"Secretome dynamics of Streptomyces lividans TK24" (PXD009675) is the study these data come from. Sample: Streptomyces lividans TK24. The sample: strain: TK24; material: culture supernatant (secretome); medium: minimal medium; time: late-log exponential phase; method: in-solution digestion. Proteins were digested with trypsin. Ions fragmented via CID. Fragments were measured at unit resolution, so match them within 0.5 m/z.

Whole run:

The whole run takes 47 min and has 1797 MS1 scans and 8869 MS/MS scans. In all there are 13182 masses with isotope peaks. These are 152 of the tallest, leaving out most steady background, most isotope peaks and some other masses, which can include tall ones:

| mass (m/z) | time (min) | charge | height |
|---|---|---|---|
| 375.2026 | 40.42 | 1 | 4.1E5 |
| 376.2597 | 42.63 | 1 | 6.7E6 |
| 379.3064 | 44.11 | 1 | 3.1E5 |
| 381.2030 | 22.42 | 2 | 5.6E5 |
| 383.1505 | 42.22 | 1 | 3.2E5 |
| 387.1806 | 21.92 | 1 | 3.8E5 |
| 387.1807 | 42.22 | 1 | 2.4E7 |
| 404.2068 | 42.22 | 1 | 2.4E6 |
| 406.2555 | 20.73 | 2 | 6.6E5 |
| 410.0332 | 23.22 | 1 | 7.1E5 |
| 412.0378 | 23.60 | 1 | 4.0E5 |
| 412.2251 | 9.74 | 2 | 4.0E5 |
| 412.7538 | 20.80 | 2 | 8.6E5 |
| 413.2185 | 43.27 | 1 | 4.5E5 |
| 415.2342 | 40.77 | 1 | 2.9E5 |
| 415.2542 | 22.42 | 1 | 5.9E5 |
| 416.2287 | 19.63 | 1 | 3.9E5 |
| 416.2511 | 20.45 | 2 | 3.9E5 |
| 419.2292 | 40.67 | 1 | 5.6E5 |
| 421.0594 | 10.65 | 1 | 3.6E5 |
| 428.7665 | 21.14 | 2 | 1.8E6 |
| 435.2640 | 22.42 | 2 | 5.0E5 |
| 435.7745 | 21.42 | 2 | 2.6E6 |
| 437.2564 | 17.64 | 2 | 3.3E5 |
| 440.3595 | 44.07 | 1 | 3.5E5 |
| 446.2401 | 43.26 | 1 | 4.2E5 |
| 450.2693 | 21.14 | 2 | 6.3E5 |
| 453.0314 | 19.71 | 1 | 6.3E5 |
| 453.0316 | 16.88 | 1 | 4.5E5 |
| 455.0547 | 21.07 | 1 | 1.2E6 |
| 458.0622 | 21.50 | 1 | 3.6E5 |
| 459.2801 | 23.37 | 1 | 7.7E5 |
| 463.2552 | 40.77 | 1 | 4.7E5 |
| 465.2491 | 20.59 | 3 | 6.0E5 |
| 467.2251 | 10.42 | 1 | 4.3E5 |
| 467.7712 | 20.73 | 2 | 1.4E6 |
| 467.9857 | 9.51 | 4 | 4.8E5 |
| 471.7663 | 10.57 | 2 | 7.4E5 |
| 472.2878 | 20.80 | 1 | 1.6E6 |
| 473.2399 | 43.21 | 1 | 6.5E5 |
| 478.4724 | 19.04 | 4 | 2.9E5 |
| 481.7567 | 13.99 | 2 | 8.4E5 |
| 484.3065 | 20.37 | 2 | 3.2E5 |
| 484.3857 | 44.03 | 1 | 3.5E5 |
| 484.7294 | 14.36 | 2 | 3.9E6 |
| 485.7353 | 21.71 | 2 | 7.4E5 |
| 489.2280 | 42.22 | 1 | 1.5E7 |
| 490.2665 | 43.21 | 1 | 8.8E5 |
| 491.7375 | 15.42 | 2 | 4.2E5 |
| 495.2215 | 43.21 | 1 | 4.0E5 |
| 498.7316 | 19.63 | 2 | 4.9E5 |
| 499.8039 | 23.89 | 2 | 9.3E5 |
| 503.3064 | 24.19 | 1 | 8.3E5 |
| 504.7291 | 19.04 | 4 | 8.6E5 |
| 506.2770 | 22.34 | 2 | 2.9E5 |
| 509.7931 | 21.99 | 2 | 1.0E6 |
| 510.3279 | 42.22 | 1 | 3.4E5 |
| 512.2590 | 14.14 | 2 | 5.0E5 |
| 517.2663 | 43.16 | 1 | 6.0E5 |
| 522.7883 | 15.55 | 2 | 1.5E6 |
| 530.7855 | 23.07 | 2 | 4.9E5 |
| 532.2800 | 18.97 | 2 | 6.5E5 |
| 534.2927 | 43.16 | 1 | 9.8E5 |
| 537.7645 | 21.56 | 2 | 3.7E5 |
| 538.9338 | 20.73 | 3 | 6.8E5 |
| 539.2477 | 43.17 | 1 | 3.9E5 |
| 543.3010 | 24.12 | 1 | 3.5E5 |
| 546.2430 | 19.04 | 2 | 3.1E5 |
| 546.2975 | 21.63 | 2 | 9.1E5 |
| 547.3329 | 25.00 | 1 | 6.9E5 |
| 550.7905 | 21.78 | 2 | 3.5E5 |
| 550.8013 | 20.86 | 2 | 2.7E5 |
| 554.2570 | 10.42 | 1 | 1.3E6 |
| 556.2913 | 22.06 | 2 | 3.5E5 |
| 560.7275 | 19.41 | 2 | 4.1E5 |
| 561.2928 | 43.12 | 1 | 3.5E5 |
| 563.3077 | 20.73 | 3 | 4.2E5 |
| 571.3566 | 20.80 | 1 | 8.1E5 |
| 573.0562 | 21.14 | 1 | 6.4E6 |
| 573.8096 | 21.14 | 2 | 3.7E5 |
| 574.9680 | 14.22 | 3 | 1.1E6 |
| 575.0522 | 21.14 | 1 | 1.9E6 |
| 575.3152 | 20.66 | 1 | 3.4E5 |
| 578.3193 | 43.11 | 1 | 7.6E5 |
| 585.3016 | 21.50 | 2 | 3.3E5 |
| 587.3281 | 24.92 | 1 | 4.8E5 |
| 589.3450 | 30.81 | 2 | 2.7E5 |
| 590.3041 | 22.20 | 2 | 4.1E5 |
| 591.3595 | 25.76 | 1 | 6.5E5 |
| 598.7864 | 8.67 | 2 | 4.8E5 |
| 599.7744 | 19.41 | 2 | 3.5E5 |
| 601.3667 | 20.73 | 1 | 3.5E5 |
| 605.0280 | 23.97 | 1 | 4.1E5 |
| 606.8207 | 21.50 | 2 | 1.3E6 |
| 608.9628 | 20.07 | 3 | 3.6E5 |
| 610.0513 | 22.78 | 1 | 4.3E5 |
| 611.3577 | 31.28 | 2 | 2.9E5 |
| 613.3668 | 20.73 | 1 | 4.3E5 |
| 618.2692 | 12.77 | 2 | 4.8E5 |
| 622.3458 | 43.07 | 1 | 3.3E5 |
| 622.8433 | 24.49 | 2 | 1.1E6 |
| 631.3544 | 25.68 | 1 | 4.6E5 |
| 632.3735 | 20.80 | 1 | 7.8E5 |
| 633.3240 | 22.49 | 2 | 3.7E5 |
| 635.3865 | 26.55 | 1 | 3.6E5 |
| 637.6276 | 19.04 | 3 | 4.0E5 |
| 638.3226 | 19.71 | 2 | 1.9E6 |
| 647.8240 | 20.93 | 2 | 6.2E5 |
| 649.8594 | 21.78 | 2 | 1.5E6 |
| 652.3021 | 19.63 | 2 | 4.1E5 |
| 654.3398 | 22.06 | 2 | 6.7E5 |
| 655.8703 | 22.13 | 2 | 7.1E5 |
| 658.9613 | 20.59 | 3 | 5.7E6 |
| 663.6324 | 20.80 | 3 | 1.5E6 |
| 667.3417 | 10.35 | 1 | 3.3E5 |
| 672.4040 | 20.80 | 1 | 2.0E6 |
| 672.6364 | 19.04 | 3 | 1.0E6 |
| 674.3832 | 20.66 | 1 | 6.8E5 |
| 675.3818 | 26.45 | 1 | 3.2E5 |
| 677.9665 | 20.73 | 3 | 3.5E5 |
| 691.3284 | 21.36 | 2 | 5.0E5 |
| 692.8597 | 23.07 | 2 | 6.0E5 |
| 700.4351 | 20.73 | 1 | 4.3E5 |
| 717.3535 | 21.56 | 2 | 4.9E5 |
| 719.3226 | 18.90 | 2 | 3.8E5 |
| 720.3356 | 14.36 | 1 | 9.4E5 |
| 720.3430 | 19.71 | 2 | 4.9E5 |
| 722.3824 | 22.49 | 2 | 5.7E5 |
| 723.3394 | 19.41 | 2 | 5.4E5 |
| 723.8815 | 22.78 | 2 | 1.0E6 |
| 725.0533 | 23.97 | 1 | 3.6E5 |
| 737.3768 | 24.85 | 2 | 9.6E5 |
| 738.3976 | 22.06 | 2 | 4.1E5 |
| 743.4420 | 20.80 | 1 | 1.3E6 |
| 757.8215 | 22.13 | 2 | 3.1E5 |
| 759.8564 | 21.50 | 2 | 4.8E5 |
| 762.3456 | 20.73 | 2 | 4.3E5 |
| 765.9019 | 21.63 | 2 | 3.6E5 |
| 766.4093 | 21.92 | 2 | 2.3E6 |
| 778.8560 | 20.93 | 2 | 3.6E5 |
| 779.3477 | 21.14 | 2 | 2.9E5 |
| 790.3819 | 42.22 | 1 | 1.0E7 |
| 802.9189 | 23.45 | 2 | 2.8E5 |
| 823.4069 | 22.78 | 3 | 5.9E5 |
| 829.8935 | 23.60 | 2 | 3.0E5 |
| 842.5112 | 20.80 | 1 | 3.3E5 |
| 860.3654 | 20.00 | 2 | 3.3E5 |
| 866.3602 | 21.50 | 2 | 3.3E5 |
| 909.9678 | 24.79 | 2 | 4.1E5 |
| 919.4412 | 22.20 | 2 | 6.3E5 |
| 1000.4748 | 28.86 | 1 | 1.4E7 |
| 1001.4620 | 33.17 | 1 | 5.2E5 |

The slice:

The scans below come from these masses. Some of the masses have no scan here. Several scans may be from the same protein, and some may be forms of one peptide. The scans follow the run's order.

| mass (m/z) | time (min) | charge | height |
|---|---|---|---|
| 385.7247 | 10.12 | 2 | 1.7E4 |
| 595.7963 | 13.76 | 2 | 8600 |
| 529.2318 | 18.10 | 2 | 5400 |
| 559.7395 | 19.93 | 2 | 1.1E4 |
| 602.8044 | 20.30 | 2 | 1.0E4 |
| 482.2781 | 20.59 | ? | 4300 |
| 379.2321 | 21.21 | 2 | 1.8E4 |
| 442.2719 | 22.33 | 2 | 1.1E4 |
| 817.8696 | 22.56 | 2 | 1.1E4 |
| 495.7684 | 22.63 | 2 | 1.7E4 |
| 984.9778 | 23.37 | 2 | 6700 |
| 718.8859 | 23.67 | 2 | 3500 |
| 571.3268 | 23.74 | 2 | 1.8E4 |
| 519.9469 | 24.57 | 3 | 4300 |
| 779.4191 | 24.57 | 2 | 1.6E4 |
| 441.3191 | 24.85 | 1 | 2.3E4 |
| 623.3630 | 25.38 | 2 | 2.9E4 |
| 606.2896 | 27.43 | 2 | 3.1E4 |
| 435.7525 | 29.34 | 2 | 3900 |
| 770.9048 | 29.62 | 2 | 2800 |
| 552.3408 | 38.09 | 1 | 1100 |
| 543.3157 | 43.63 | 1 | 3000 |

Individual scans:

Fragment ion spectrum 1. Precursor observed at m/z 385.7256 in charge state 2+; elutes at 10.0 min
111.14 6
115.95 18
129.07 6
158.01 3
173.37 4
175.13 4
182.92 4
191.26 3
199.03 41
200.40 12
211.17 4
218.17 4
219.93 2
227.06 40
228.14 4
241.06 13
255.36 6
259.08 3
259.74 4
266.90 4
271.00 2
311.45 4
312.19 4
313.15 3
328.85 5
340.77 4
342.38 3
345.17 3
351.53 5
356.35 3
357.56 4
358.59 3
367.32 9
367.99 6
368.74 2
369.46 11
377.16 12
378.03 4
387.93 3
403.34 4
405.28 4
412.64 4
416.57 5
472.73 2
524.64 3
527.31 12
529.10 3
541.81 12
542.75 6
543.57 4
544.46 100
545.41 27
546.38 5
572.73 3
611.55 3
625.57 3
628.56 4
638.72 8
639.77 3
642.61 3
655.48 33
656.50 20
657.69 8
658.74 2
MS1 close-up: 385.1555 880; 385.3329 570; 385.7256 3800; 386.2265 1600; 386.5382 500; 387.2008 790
Candidate: LIKGENP (leaning)
Protein: Thioredoxin domain-containing protein (SLIV_18490, A0ABM5R3D1), if the peptide is right
Fragment assignments: 544.46: y5, 227.06: b2, 655.48: b6, 545.41: y5 isotope, 115.95: y1, 527.31: y5-17, 377.16: precursor-18^2+

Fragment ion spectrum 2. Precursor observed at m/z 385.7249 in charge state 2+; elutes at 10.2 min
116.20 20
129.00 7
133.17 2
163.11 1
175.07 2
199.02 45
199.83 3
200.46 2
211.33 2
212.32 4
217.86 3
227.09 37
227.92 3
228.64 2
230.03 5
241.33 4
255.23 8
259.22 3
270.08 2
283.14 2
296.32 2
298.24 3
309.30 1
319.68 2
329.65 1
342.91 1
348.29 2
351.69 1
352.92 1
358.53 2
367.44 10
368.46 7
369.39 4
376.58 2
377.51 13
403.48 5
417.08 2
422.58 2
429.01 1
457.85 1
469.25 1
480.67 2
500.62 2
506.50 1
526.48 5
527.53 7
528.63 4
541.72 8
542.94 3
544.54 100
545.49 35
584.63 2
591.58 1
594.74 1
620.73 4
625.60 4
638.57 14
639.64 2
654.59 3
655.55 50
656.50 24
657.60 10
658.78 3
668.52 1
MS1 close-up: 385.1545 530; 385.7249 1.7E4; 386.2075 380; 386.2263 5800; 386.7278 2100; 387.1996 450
Candidate: no reliable match

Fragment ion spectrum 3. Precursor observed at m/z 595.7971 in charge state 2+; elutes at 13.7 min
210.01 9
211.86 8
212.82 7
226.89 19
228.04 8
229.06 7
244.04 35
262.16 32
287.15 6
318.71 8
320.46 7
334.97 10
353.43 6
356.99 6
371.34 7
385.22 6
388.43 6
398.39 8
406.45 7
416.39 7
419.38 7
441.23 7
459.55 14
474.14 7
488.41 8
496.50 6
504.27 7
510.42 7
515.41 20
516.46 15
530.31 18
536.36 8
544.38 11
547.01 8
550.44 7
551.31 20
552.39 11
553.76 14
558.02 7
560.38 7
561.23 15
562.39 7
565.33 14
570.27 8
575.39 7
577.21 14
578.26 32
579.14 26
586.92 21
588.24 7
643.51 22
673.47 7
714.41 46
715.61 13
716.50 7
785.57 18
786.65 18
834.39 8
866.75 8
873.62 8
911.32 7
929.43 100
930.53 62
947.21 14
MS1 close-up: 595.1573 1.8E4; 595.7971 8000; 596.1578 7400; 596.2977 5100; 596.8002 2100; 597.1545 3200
Candidate: TC[Carbamidomethyl]GSAAQGTLPK (confident)
Protein: Tat pathway signal sequence domain protein (SLIV_14700, A0ABM5R123)
Fragment assignments: 929.43: y10, 930.53: y10 isotope, 714.41: y7, 244.04: y2 or b2-18, 262.16: b2, 643.51: y6, 586.92: precursor-18^2+, 515.41: y5, 530.31: b6-18, 785.57: y8, 834.39: b9, 441.23: y4-17

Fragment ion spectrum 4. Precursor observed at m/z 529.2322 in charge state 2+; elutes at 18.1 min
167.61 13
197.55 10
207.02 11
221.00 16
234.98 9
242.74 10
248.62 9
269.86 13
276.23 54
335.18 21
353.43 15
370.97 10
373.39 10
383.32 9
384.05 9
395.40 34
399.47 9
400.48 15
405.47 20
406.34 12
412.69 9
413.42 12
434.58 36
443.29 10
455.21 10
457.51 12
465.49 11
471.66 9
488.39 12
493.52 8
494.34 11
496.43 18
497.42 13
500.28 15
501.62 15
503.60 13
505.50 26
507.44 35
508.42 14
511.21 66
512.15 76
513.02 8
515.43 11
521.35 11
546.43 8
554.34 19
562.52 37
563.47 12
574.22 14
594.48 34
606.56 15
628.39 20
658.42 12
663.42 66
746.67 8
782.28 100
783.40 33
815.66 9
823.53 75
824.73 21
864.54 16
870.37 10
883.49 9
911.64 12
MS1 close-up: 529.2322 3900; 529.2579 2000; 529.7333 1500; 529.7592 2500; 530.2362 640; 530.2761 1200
Candidate: SFC[Carbamidomethyl]TGAVC[Carbamidomethyl]R (confident)
Protein: Tat pathway signal sequence domain protein (SLIV_14700, A0ABM5R123)
Fragment assignments: 823.53: y7, 663.42: y6, 562.52: y5, 434.58: y3, 395.40: b3, 505.50: y4, 496.43: b4, 563.47: y5 isotope, 883.49: b8

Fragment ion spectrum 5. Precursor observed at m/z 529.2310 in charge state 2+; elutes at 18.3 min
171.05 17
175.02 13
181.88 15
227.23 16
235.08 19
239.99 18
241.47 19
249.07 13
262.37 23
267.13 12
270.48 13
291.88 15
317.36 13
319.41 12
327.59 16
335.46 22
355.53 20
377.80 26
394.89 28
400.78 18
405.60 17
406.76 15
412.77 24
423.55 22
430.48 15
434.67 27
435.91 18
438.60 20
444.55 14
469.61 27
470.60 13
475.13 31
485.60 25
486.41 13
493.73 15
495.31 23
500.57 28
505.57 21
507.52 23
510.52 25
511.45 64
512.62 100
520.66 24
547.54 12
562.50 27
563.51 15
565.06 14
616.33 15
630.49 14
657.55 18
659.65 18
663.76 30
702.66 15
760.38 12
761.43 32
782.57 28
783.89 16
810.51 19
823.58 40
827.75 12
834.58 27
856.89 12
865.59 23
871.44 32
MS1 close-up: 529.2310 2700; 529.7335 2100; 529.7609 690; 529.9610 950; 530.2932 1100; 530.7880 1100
Same precursor as scan 4 and at about the same time. Shared peaks include that scan's y4, y5, y6 and y7.
Candidate: SFC[Carbamidomethyl]TGAVC[Carbamidomethyl]R (confident)
Protein: Tat pathway signal sequence domain protein (SLIV_14700, A0ABM5R123)
Fragment assignments: 823.58: y7, 663.76: y6, 562.50: y5, 520.66: precursor-18^2+, 865.59: b8-18, 335.46: y2, 505.57: y4, 317.36: y2-18

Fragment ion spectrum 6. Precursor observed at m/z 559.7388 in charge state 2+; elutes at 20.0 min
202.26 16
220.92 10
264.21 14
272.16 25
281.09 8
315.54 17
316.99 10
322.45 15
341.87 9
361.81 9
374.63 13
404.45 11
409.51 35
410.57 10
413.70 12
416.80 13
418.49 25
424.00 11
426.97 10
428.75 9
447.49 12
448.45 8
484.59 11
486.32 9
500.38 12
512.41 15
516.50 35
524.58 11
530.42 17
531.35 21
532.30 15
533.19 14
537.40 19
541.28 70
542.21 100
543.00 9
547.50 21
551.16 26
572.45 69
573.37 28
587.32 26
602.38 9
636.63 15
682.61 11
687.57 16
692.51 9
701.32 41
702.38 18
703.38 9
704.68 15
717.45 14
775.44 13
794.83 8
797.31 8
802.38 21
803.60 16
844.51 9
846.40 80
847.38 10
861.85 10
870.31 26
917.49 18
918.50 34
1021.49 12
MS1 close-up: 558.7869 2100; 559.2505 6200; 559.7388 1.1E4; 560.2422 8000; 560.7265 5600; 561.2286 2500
Candidate: SNDTEYSFR (fairly confident)
Protein: Xaa-Pro aminopeptidase 1 (pepPI, P0A3Z2)
Fragment assignments: 572.45: y4, 701.32: y5, 516.50: y8^2+, 409.51: y3, 573.37: y4 isotope, 551.16: precursor-18^2+, 418.49: b4, 802.38: y6, 547.50: b5, 702.38: y5 isotope, 917.49: y7, 530.42: b5-17, 202.26: b2, 322.45: y2, 410.57: y3 isotope, 797.31: b7

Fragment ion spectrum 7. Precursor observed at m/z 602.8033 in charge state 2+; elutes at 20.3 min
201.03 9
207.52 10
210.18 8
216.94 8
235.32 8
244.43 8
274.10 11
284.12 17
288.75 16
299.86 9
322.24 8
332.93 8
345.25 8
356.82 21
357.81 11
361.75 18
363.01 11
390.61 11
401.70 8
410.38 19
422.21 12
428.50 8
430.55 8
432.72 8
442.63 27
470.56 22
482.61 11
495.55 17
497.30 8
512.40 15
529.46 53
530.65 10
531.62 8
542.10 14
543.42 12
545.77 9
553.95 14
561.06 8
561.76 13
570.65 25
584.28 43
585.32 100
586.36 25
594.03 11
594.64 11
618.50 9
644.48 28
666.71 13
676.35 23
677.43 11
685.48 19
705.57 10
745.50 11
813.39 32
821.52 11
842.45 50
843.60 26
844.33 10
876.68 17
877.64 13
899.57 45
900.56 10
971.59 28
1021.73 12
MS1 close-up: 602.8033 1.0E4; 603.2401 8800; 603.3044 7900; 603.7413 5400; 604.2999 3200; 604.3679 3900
Candidate: FSAGPTDSPVAR (confident)
Protein: Phospholipase D (pld, A0ABM5R7I0)
Fragment assignments: 529.46: y5, 842.45: y8, 899.57: y9, 644.48: y6, 843.60: y8 isotope, 676.35: b7, 512.40: y5-17, 543.42: b6-18, 677.43: b7 isotope, 745.50: y7, 594.03: precursor-18^2+, 530.65: y5 isotope, 900.56: y9 isotope, 345.25: b4-18 or y3, 235.32: b2

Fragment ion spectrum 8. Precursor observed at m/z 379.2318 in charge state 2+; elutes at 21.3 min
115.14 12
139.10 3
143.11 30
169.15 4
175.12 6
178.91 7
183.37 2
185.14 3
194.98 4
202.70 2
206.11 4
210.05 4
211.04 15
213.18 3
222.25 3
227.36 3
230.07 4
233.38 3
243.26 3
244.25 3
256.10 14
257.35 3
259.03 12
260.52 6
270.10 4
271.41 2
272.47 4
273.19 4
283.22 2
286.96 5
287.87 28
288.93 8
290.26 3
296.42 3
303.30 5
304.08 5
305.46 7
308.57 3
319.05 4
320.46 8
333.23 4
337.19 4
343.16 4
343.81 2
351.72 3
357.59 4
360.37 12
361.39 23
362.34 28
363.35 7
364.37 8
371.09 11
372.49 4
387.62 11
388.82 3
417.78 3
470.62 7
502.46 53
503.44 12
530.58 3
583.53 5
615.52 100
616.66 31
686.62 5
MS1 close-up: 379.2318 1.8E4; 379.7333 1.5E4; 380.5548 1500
Candidate: AALDVIR (fairly confident)
Protein: Serine hydroxymethyltransferase (glyA3, A0ABM5R141)
Fragment assignments: 615.52: y5, 502.46: y4, 616.66: y5 isotope, 143.11: b2, 256.10: b3, 503.44: y4 isotope, 115.14: a2, 175.12: y1

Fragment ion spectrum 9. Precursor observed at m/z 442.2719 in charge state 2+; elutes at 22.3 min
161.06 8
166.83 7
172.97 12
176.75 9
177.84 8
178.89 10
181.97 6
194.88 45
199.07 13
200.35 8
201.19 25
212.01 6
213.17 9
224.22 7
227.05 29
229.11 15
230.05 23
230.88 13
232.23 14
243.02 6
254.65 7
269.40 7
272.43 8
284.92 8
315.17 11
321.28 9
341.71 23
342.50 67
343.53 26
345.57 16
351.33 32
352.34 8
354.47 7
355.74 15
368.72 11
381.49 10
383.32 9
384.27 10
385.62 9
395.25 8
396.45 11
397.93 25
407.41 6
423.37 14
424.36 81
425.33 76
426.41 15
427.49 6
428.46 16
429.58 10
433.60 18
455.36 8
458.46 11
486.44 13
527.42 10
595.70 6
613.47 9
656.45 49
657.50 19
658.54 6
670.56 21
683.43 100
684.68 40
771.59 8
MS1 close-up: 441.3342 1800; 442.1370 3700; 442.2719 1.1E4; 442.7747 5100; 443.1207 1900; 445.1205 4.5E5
Candidate: VTPGALLGR (fairly confident)
Protein: 3-phosphoshikimate 1-carboxyvinyltransferase (aroA, A0ABM5R035)
Fragment assignments: 683.43: y7, 342.50: y7^2+, 201.19: b2, 433.60: precursor-18^2+, 232.23: y2, 458.46: y4

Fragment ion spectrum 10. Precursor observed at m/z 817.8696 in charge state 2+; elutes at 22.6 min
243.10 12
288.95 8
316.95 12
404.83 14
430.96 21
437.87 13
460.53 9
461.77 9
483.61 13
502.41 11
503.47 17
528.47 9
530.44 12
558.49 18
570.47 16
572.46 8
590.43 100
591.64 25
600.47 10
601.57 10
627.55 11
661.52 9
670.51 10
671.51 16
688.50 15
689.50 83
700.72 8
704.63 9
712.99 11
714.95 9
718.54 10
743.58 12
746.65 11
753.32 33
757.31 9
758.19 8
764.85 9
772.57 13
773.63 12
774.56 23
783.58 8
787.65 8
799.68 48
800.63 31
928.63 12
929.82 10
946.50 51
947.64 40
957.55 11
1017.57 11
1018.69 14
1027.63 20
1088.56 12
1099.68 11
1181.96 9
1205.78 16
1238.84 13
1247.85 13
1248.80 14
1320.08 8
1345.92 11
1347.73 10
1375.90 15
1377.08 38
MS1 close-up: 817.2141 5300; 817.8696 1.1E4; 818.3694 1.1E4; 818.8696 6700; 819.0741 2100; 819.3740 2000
Candidate: VC[Carbamidomethyl]GADDAQEVC[Carbamidomethyl]AAIR (confident)
Protein: Triosephosphate isomerase (tpiA, A0ABM5R847)
Fragment assignments: 590.43: y5, 689.50: y6 or b7, 946.50: y8 or b9, 1027.63: b10-18, 503.47: b5, 1205.78: b11, 671.51: y6-18 or b7-18, 1375.90: y13, 688.50: y13^2+, 1247.85: y11, 928.63: y8-18 or b9-18, 1017.57: y9, 600.47: b6-18, 1347.73: b13, 572.46: y5-18

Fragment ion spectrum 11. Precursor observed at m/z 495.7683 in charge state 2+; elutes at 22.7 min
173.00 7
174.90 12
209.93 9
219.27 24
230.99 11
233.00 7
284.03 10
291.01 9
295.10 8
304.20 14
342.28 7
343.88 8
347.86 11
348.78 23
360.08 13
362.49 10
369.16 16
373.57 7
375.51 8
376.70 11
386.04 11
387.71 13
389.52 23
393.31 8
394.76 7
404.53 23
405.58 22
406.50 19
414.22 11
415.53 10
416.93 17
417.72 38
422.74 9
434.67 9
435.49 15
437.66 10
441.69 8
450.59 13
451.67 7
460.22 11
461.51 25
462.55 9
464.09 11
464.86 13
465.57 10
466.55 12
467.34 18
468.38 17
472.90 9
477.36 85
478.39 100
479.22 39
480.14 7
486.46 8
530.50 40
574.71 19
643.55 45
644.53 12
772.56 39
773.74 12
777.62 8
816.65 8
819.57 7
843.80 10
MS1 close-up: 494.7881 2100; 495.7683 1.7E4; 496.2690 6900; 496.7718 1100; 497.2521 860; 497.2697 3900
Candidate: M[Oxidation]AELLLER (confident)
Protein: 2-amino-3-ketobutyrate coenzyme A ligase (kbl, A0ABM5QVP4)
Fragment assignments: 643.55: y5, 530.50: y4, 772.56: y6, 417.72: y3, 461.51: b4, 219.27: b2, 304.20: y2, 773.74: y6 isotope, 644.53: y5 isotope, 843.80: y7, 462.55: b4 isotope, 816.65: b7

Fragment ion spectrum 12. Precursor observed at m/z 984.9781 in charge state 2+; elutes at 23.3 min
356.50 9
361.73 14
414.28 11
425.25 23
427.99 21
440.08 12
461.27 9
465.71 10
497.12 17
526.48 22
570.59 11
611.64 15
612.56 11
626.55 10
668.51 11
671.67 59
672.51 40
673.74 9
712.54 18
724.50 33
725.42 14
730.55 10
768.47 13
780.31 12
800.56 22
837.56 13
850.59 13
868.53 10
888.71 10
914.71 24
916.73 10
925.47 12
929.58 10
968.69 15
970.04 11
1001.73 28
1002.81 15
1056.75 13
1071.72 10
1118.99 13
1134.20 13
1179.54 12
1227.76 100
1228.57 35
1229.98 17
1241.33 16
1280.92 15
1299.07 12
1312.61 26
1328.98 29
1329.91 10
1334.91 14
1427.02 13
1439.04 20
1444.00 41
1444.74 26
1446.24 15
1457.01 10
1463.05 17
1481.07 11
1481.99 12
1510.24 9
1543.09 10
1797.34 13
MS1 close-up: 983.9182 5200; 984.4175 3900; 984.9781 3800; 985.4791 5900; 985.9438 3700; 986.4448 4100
Candidate: AVGAQVDTPESGGEPNVWR (fairly confident)
Protein: 3-phosphoshikimate 1-carboxyvinyltransferase (aroA, A0ABM5R035)
Fragment assignments: 1227.76: y11, 671.67: y5, 1444.00: y13, 1228.57: y11 isotope, 724.50: b8-18, 1328.98: y12, 1001.73: y9, 914.71: y8, 800.56: y6, 526.48: b6, 968.69: b10, 1002.81: y9 isotope, 725.42: b8-18 isotope, 1329.91: y12 isotope, 1543.09: y14

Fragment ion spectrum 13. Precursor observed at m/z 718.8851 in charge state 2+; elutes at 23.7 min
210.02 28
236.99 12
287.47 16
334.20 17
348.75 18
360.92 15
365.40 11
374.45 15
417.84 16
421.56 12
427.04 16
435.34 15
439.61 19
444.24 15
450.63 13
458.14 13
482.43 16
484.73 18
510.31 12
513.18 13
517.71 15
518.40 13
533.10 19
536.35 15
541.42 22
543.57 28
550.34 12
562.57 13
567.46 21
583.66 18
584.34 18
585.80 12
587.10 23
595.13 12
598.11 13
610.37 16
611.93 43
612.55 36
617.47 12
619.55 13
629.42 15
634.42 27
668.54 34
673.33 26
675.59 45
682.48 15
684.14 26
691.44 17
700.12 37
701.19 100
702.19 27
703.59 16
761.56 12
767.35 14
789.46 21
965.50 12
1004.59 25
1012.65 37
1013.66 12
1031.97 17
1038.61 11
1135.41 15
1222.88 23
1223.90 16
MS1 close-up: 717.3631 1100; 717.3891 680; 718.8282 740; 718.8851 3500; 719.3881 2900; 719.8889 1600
Candidate: TLPISGTYSELQK (fairly confident)
Protein: Xaa-Pro aminopeptidase 1 (pepPI, P0A3Z2)
Fragment assignments: 611.93: y11^2+, 1012.65: y9, 668.54: y12^2+, 767.35: y6, 1013.66: y9 isotope

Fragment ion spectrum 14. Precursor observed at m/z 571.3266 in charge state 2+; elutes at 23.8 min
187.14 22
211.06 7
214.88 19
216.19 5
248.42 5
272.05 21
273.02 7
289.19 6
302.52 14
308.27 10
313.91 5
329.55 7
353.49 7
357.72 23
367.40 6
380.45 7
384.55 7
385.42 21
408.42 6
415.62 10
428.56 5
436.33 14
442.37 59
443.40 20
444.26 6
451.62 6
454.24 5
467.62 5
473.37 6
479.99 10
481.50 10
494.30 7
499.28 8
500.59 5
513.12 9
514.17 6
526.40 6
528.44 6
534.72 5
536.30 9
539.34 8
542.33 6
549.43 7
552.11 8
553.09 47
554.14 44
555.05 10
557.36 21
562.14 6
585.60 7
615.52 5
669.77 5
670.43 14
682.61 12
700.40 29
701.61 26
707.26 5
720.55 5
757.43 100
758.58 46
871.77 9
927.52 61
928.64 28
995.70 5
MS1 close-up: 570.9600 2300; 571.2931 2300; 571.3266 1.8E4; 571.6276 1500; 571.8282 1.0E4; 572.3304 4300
Candidate: TLGISIDPPTK (confident)
Protein: Thioredoxin domain-containing protein (SLIV_18490, A0ABM5R3D1)
Fragment assignments: 757.43: y7, 927.52: y9, 442.37: y4, 758.58: y7 isotope, 700.40: b7, 928.64: y9 isotope, 187.14: a2, 557.36: y5, 272.05: b3, 385.42: b4, 443.40: y4 isotope, 670.43: y6, 539.34: y5-18, 367.40: b4-18, 454.24: b5-18, 995.70: b10

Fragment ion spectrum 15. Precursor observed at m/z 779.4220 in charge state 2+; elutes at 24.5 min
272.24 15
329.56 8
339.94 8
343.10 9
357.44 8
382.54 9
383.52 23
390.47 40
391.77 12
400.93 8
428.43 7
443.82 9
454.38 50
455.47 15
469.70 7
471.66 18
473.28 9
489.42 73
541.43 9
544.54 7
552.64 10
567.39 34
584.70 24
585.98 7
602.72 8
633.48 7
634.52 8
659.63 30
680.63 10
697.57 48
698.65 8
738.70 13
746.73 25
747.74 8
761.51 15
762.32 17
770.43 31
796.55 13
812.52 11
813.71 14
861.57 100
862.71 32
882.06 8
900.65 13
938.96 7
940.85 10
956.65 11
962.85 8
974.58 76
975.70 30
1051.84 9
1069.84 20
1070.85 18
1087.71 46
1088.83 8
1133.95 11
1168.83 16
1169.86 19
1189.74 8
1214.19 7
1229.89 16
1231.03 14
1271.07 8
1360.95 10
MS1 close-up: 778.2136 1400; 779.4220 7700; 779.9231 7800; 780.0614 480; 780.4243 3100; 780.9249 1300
Candidate: QAEAALLDSGIVTNR (fairly confident)
Protein: Serine hydroxymethyltransferase (glyA3, A0ABM5R141)
Fragment assignments: 861.57: y8, 974.58: y9, 489.42: y4, 454.38: b5-17, 697.57: b7, 1087.71: y10, 390.47: y3, 567.39: b6-17, 862.71: y8 isotope, 770.43: precursor-18^2+, 975.70: y9 isotope, 659.63: y6, 746.73: y7, 584.70: b6 or y5-18, 383.52: b4-17, 1069.84: b11, 471.66: b5 or y4-18, 1229.89: y12, 1168.83: b12, 272.24: y2-17, 455.47: b5-17 isotope, 1231.03: y12 isotope, 812.52: b8, 956.65: b10, 1051.84: b11-18, 382.54: b4-18, 1088.83: y10 isotope, 698.65: b7 isotope, 602.72: y5, 329.56: b3, 747.74: y7 isotope, 544.54: y10^2+

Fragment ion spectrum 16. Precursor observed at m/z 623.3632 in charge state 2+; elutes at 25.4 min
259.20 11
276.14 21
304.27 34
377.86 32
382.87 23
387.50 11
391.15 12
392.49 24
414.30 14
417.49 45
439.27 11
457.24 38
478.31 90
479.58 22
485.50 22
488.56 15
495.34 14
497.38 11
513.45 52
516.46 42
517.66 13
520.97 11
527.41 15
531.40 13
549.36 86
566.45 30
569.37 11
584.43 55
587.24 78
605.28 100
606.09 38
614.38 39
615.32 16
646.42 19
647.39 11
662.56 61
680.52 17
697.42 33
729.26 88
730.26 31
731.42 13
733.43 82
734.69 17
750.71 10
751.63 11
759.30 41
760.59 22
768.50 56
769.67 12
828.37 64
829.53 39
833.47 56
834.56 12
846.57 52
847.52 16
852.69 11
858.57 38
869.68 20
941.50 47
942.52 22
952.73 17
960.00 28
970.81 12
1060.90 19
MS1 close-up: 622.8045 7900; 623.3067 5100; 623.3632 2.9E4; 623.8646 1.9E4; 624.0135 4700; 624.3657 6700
Candidate: GQTLLALATTTR (confident)
Protein: Hydrolase (SLIV_34110, A0ABN4E2A6)
Fragment assignments: 478.31: y4, 549.36: y5, 733.43: y7, 662.56: y6, 768.50: b8, 584.43: b6, 513.45: b5, 846.57: y8, 614.38: precursor-18^2+, 697.42: b7, 276.14: y2, 869.68: b9, 680.52: b7-17, 847.52: y8 isotope, 495.34: b5-18, 769.67: b8 isotope, 259.20: a3 or y2-17

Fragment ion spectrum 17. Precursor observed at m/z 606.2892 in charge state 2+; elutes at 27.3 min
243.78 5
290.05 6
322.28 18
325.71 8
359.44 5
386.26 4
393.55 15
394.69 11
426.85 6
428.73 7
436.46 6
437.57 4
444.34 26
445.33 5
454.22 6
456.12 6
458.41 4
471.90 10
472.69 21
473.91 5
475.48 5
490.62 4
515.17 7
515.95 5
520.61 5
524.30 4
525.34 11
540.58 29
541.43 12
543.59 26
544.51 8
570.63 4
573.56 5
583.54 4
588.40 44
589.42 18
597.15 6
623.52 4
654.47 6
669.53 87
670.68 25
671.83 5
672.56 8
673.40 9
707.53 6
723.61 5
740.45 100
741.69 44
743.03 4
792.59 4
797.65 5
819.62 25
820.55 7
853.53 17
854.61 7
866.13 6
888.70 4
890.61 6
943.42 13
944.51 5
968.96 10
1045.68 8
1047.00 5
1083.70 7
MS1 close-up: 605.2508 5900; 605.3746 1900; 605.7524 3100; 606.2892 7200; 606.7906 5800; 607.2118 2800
Candidate: AGDDLAEFAFR (confident)
Protein: Tat pathway signal sequence domain protein (SLIV_14700, A0ABM5R123)
Fragment assignments: 740.45: y6, 669.53: y5, 540.58: y4, 543.59: b6, 670.68: y5 isotope, 819.62: b8, 472.69: b5, 322.28: y2, 853.53: y7, 393.55: y3, 541.43: y4 isotope, 525.34: b6-18, 968.96: y8, 672.56: b7, 544.51: b6 isotope, 820.55: b8 isotope, 854.61: y7 isotope, 1083.70: y9, 890.61: b9, 654.47: b7-18, 359.44: b4, 723.61: y6-17

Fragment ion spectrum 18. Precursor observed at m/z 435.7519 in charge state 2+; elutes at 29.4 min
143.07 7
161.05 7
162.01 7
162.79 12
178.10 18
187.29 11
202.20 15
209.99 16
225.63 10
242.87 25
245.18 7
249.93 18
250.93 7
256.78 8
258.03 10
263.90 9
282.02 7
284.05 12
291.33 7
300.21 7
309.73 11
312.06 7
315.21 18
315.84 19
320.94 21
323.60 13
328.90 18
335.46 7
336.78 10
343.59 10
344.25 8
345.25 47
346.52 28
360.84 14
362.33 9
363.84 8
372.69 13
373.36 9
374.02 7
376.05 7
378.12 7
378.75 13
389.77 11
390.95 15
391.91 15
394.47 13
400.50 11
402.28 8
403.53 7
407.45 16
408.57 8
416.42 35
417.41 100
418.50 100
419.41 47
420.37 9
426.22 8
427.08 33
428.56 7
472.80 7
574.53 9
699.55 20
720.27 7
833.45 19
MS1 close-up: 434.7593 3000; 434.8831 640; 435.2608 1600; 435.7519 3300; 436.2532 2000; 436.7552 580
Candidate: no confident match

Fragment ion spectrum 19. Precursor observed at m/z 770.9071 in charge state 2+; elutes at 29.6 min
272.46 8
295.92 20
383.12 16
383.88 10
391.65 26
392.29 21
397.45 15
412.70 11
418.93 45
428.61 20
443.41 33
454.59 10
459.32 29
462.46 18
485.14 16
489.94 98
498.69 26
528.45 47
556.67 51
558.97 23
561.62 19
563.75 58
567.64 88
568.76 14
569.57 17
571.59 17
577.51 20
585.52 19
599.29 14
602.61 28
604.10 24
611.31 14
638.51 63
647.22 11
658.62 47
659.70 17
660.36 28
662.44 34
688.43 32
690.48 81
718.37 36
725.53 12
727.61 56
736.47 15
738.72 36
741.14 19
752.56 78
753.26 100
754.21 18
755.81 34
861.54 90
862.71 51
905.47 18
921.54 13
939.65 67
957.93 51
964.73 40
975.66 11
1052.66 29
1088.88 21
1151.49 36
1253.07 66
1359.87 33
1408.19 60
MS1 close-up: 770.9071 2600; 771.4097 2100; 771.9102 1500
Relative to scan 15, the neutral mass is about 17.03 Da lighter. The peaks in common include that scan's y5 and y8. Moved by the same mass: that scan's b10 to 939.65, b11 to 1052.66.
Candidate: [Gln->pyro-Glu]-QAEAALLDSGIVTNR (fairly confident)
Protein: Serine hydroxymethyltransferase (glyA3, A0ABM5R141)
Fragment assignments: 861.54: y8, 567.64: b6, 939.65: b10, 862.71: y8 isotope, 1052.66: b11, 602.61: y5, 585.52: y5-17, 383.12: b4, 568.76: b6 isotope, 921.54: b10-18, 454.59: b5

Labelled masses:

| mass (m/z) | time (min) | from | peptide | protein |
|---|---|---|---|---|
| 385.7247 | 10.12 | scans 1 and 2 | LIKGENP (uncertain) | Thioredoxin domain-containing protein (A0ABM5R3D1), if the peptide is right |
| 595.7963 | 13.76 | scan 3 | TC[Carbamidomethyl]GSAAQGTLPK | Tat pathway signal sequence domain protein (A0ABM5R123) |
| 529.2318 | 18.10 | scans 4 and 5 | SFC[Carbamidomethyl]TGAVC[Carbamidomethyl]R | Tat pathway signal sequence domain protein (A0ABM5R123) |
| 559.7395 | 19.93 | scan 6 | SNDTEYSFR | pepPI |
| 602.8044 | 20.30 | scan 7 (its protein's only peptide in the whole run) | FSAGPTDSPVAR | pld (rests on one peptide) |
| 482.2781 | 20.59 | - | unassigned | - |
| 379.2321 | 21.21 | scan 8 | AALDVIR | glyA3 |
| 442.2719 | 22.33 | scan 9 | VTPGALLGR | aroA |
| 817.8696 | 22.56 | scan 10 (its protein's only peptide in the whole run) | VC[Carbamidomethyl]GADDAQEVC[Carbamidomethyl]AAIR | tpiA (rests on one peptide) |
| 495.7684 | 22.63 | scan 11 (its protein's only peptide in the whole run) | M[Oxidation]AELLLER | kbl (rests on one peptide) |
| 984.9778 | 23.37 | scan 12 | AVGAQVDTPESGGEPNVWR | aroA |
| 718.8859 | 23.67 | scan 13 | TLPISGTYSELQK | pepPI |
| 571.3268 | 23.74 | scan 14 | TLGISIDPPTK | Thioredoxin domain-containing protein (A0ABM5R3D1) |
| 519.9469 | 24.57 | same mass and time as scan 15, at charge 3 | QAEAALLDSGIVTNR | glyA3 |
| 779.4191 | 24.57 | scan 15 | QAEAALLDSGIVTNR | glyA3 |
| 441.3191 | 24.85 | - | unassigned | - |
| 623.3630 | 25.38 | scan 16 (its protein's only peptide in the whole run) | GQTLLALATTTR | Hydrolase (A0ABN4E2A6) (rests on one peptide) |
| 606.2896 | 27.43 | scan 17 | AGDDLAEFAFR | Tat pathway signal sequence domain protein (A0ABM5R123) |
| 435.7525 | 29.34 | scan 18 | unassigned | - |
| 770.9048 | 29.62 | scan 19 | [Gln->pyro-Glu]-QAEAALLDSGIVTNR | glyA3 |
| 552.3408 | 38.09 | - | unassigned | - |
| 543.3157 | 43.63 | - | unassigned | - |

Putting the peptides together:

- Scans 3, 4, 5 and 17: 3 peptides of Tat pathway signal sequence domain protein (SLIV_14700, A0ABM5R123). These scans cover residues 168-179, 237-245 and 278-288 of its 305 residues.
- Scans 6 and 13: 2 peptides of Xaa-Pro aminopeptidase 1 (pepPI, P0A3Z2). These scans cover residues 90-98 and 324-336 of its 491 residues.
- Scans 8, 15 and 19: 2 peptides of Serine hydroxymethyltransferase (glyA3, A0ABM5R141). These scans cover residues 14-20 and 375-389 of its 481 residues.
- Scans 9 and 12: 2 peptides of 3-phosphoshikimate 1-carboxyvinyltransferase (aroA, A0ABM5R035). These scans cover residues 220-247 of its 438 residues.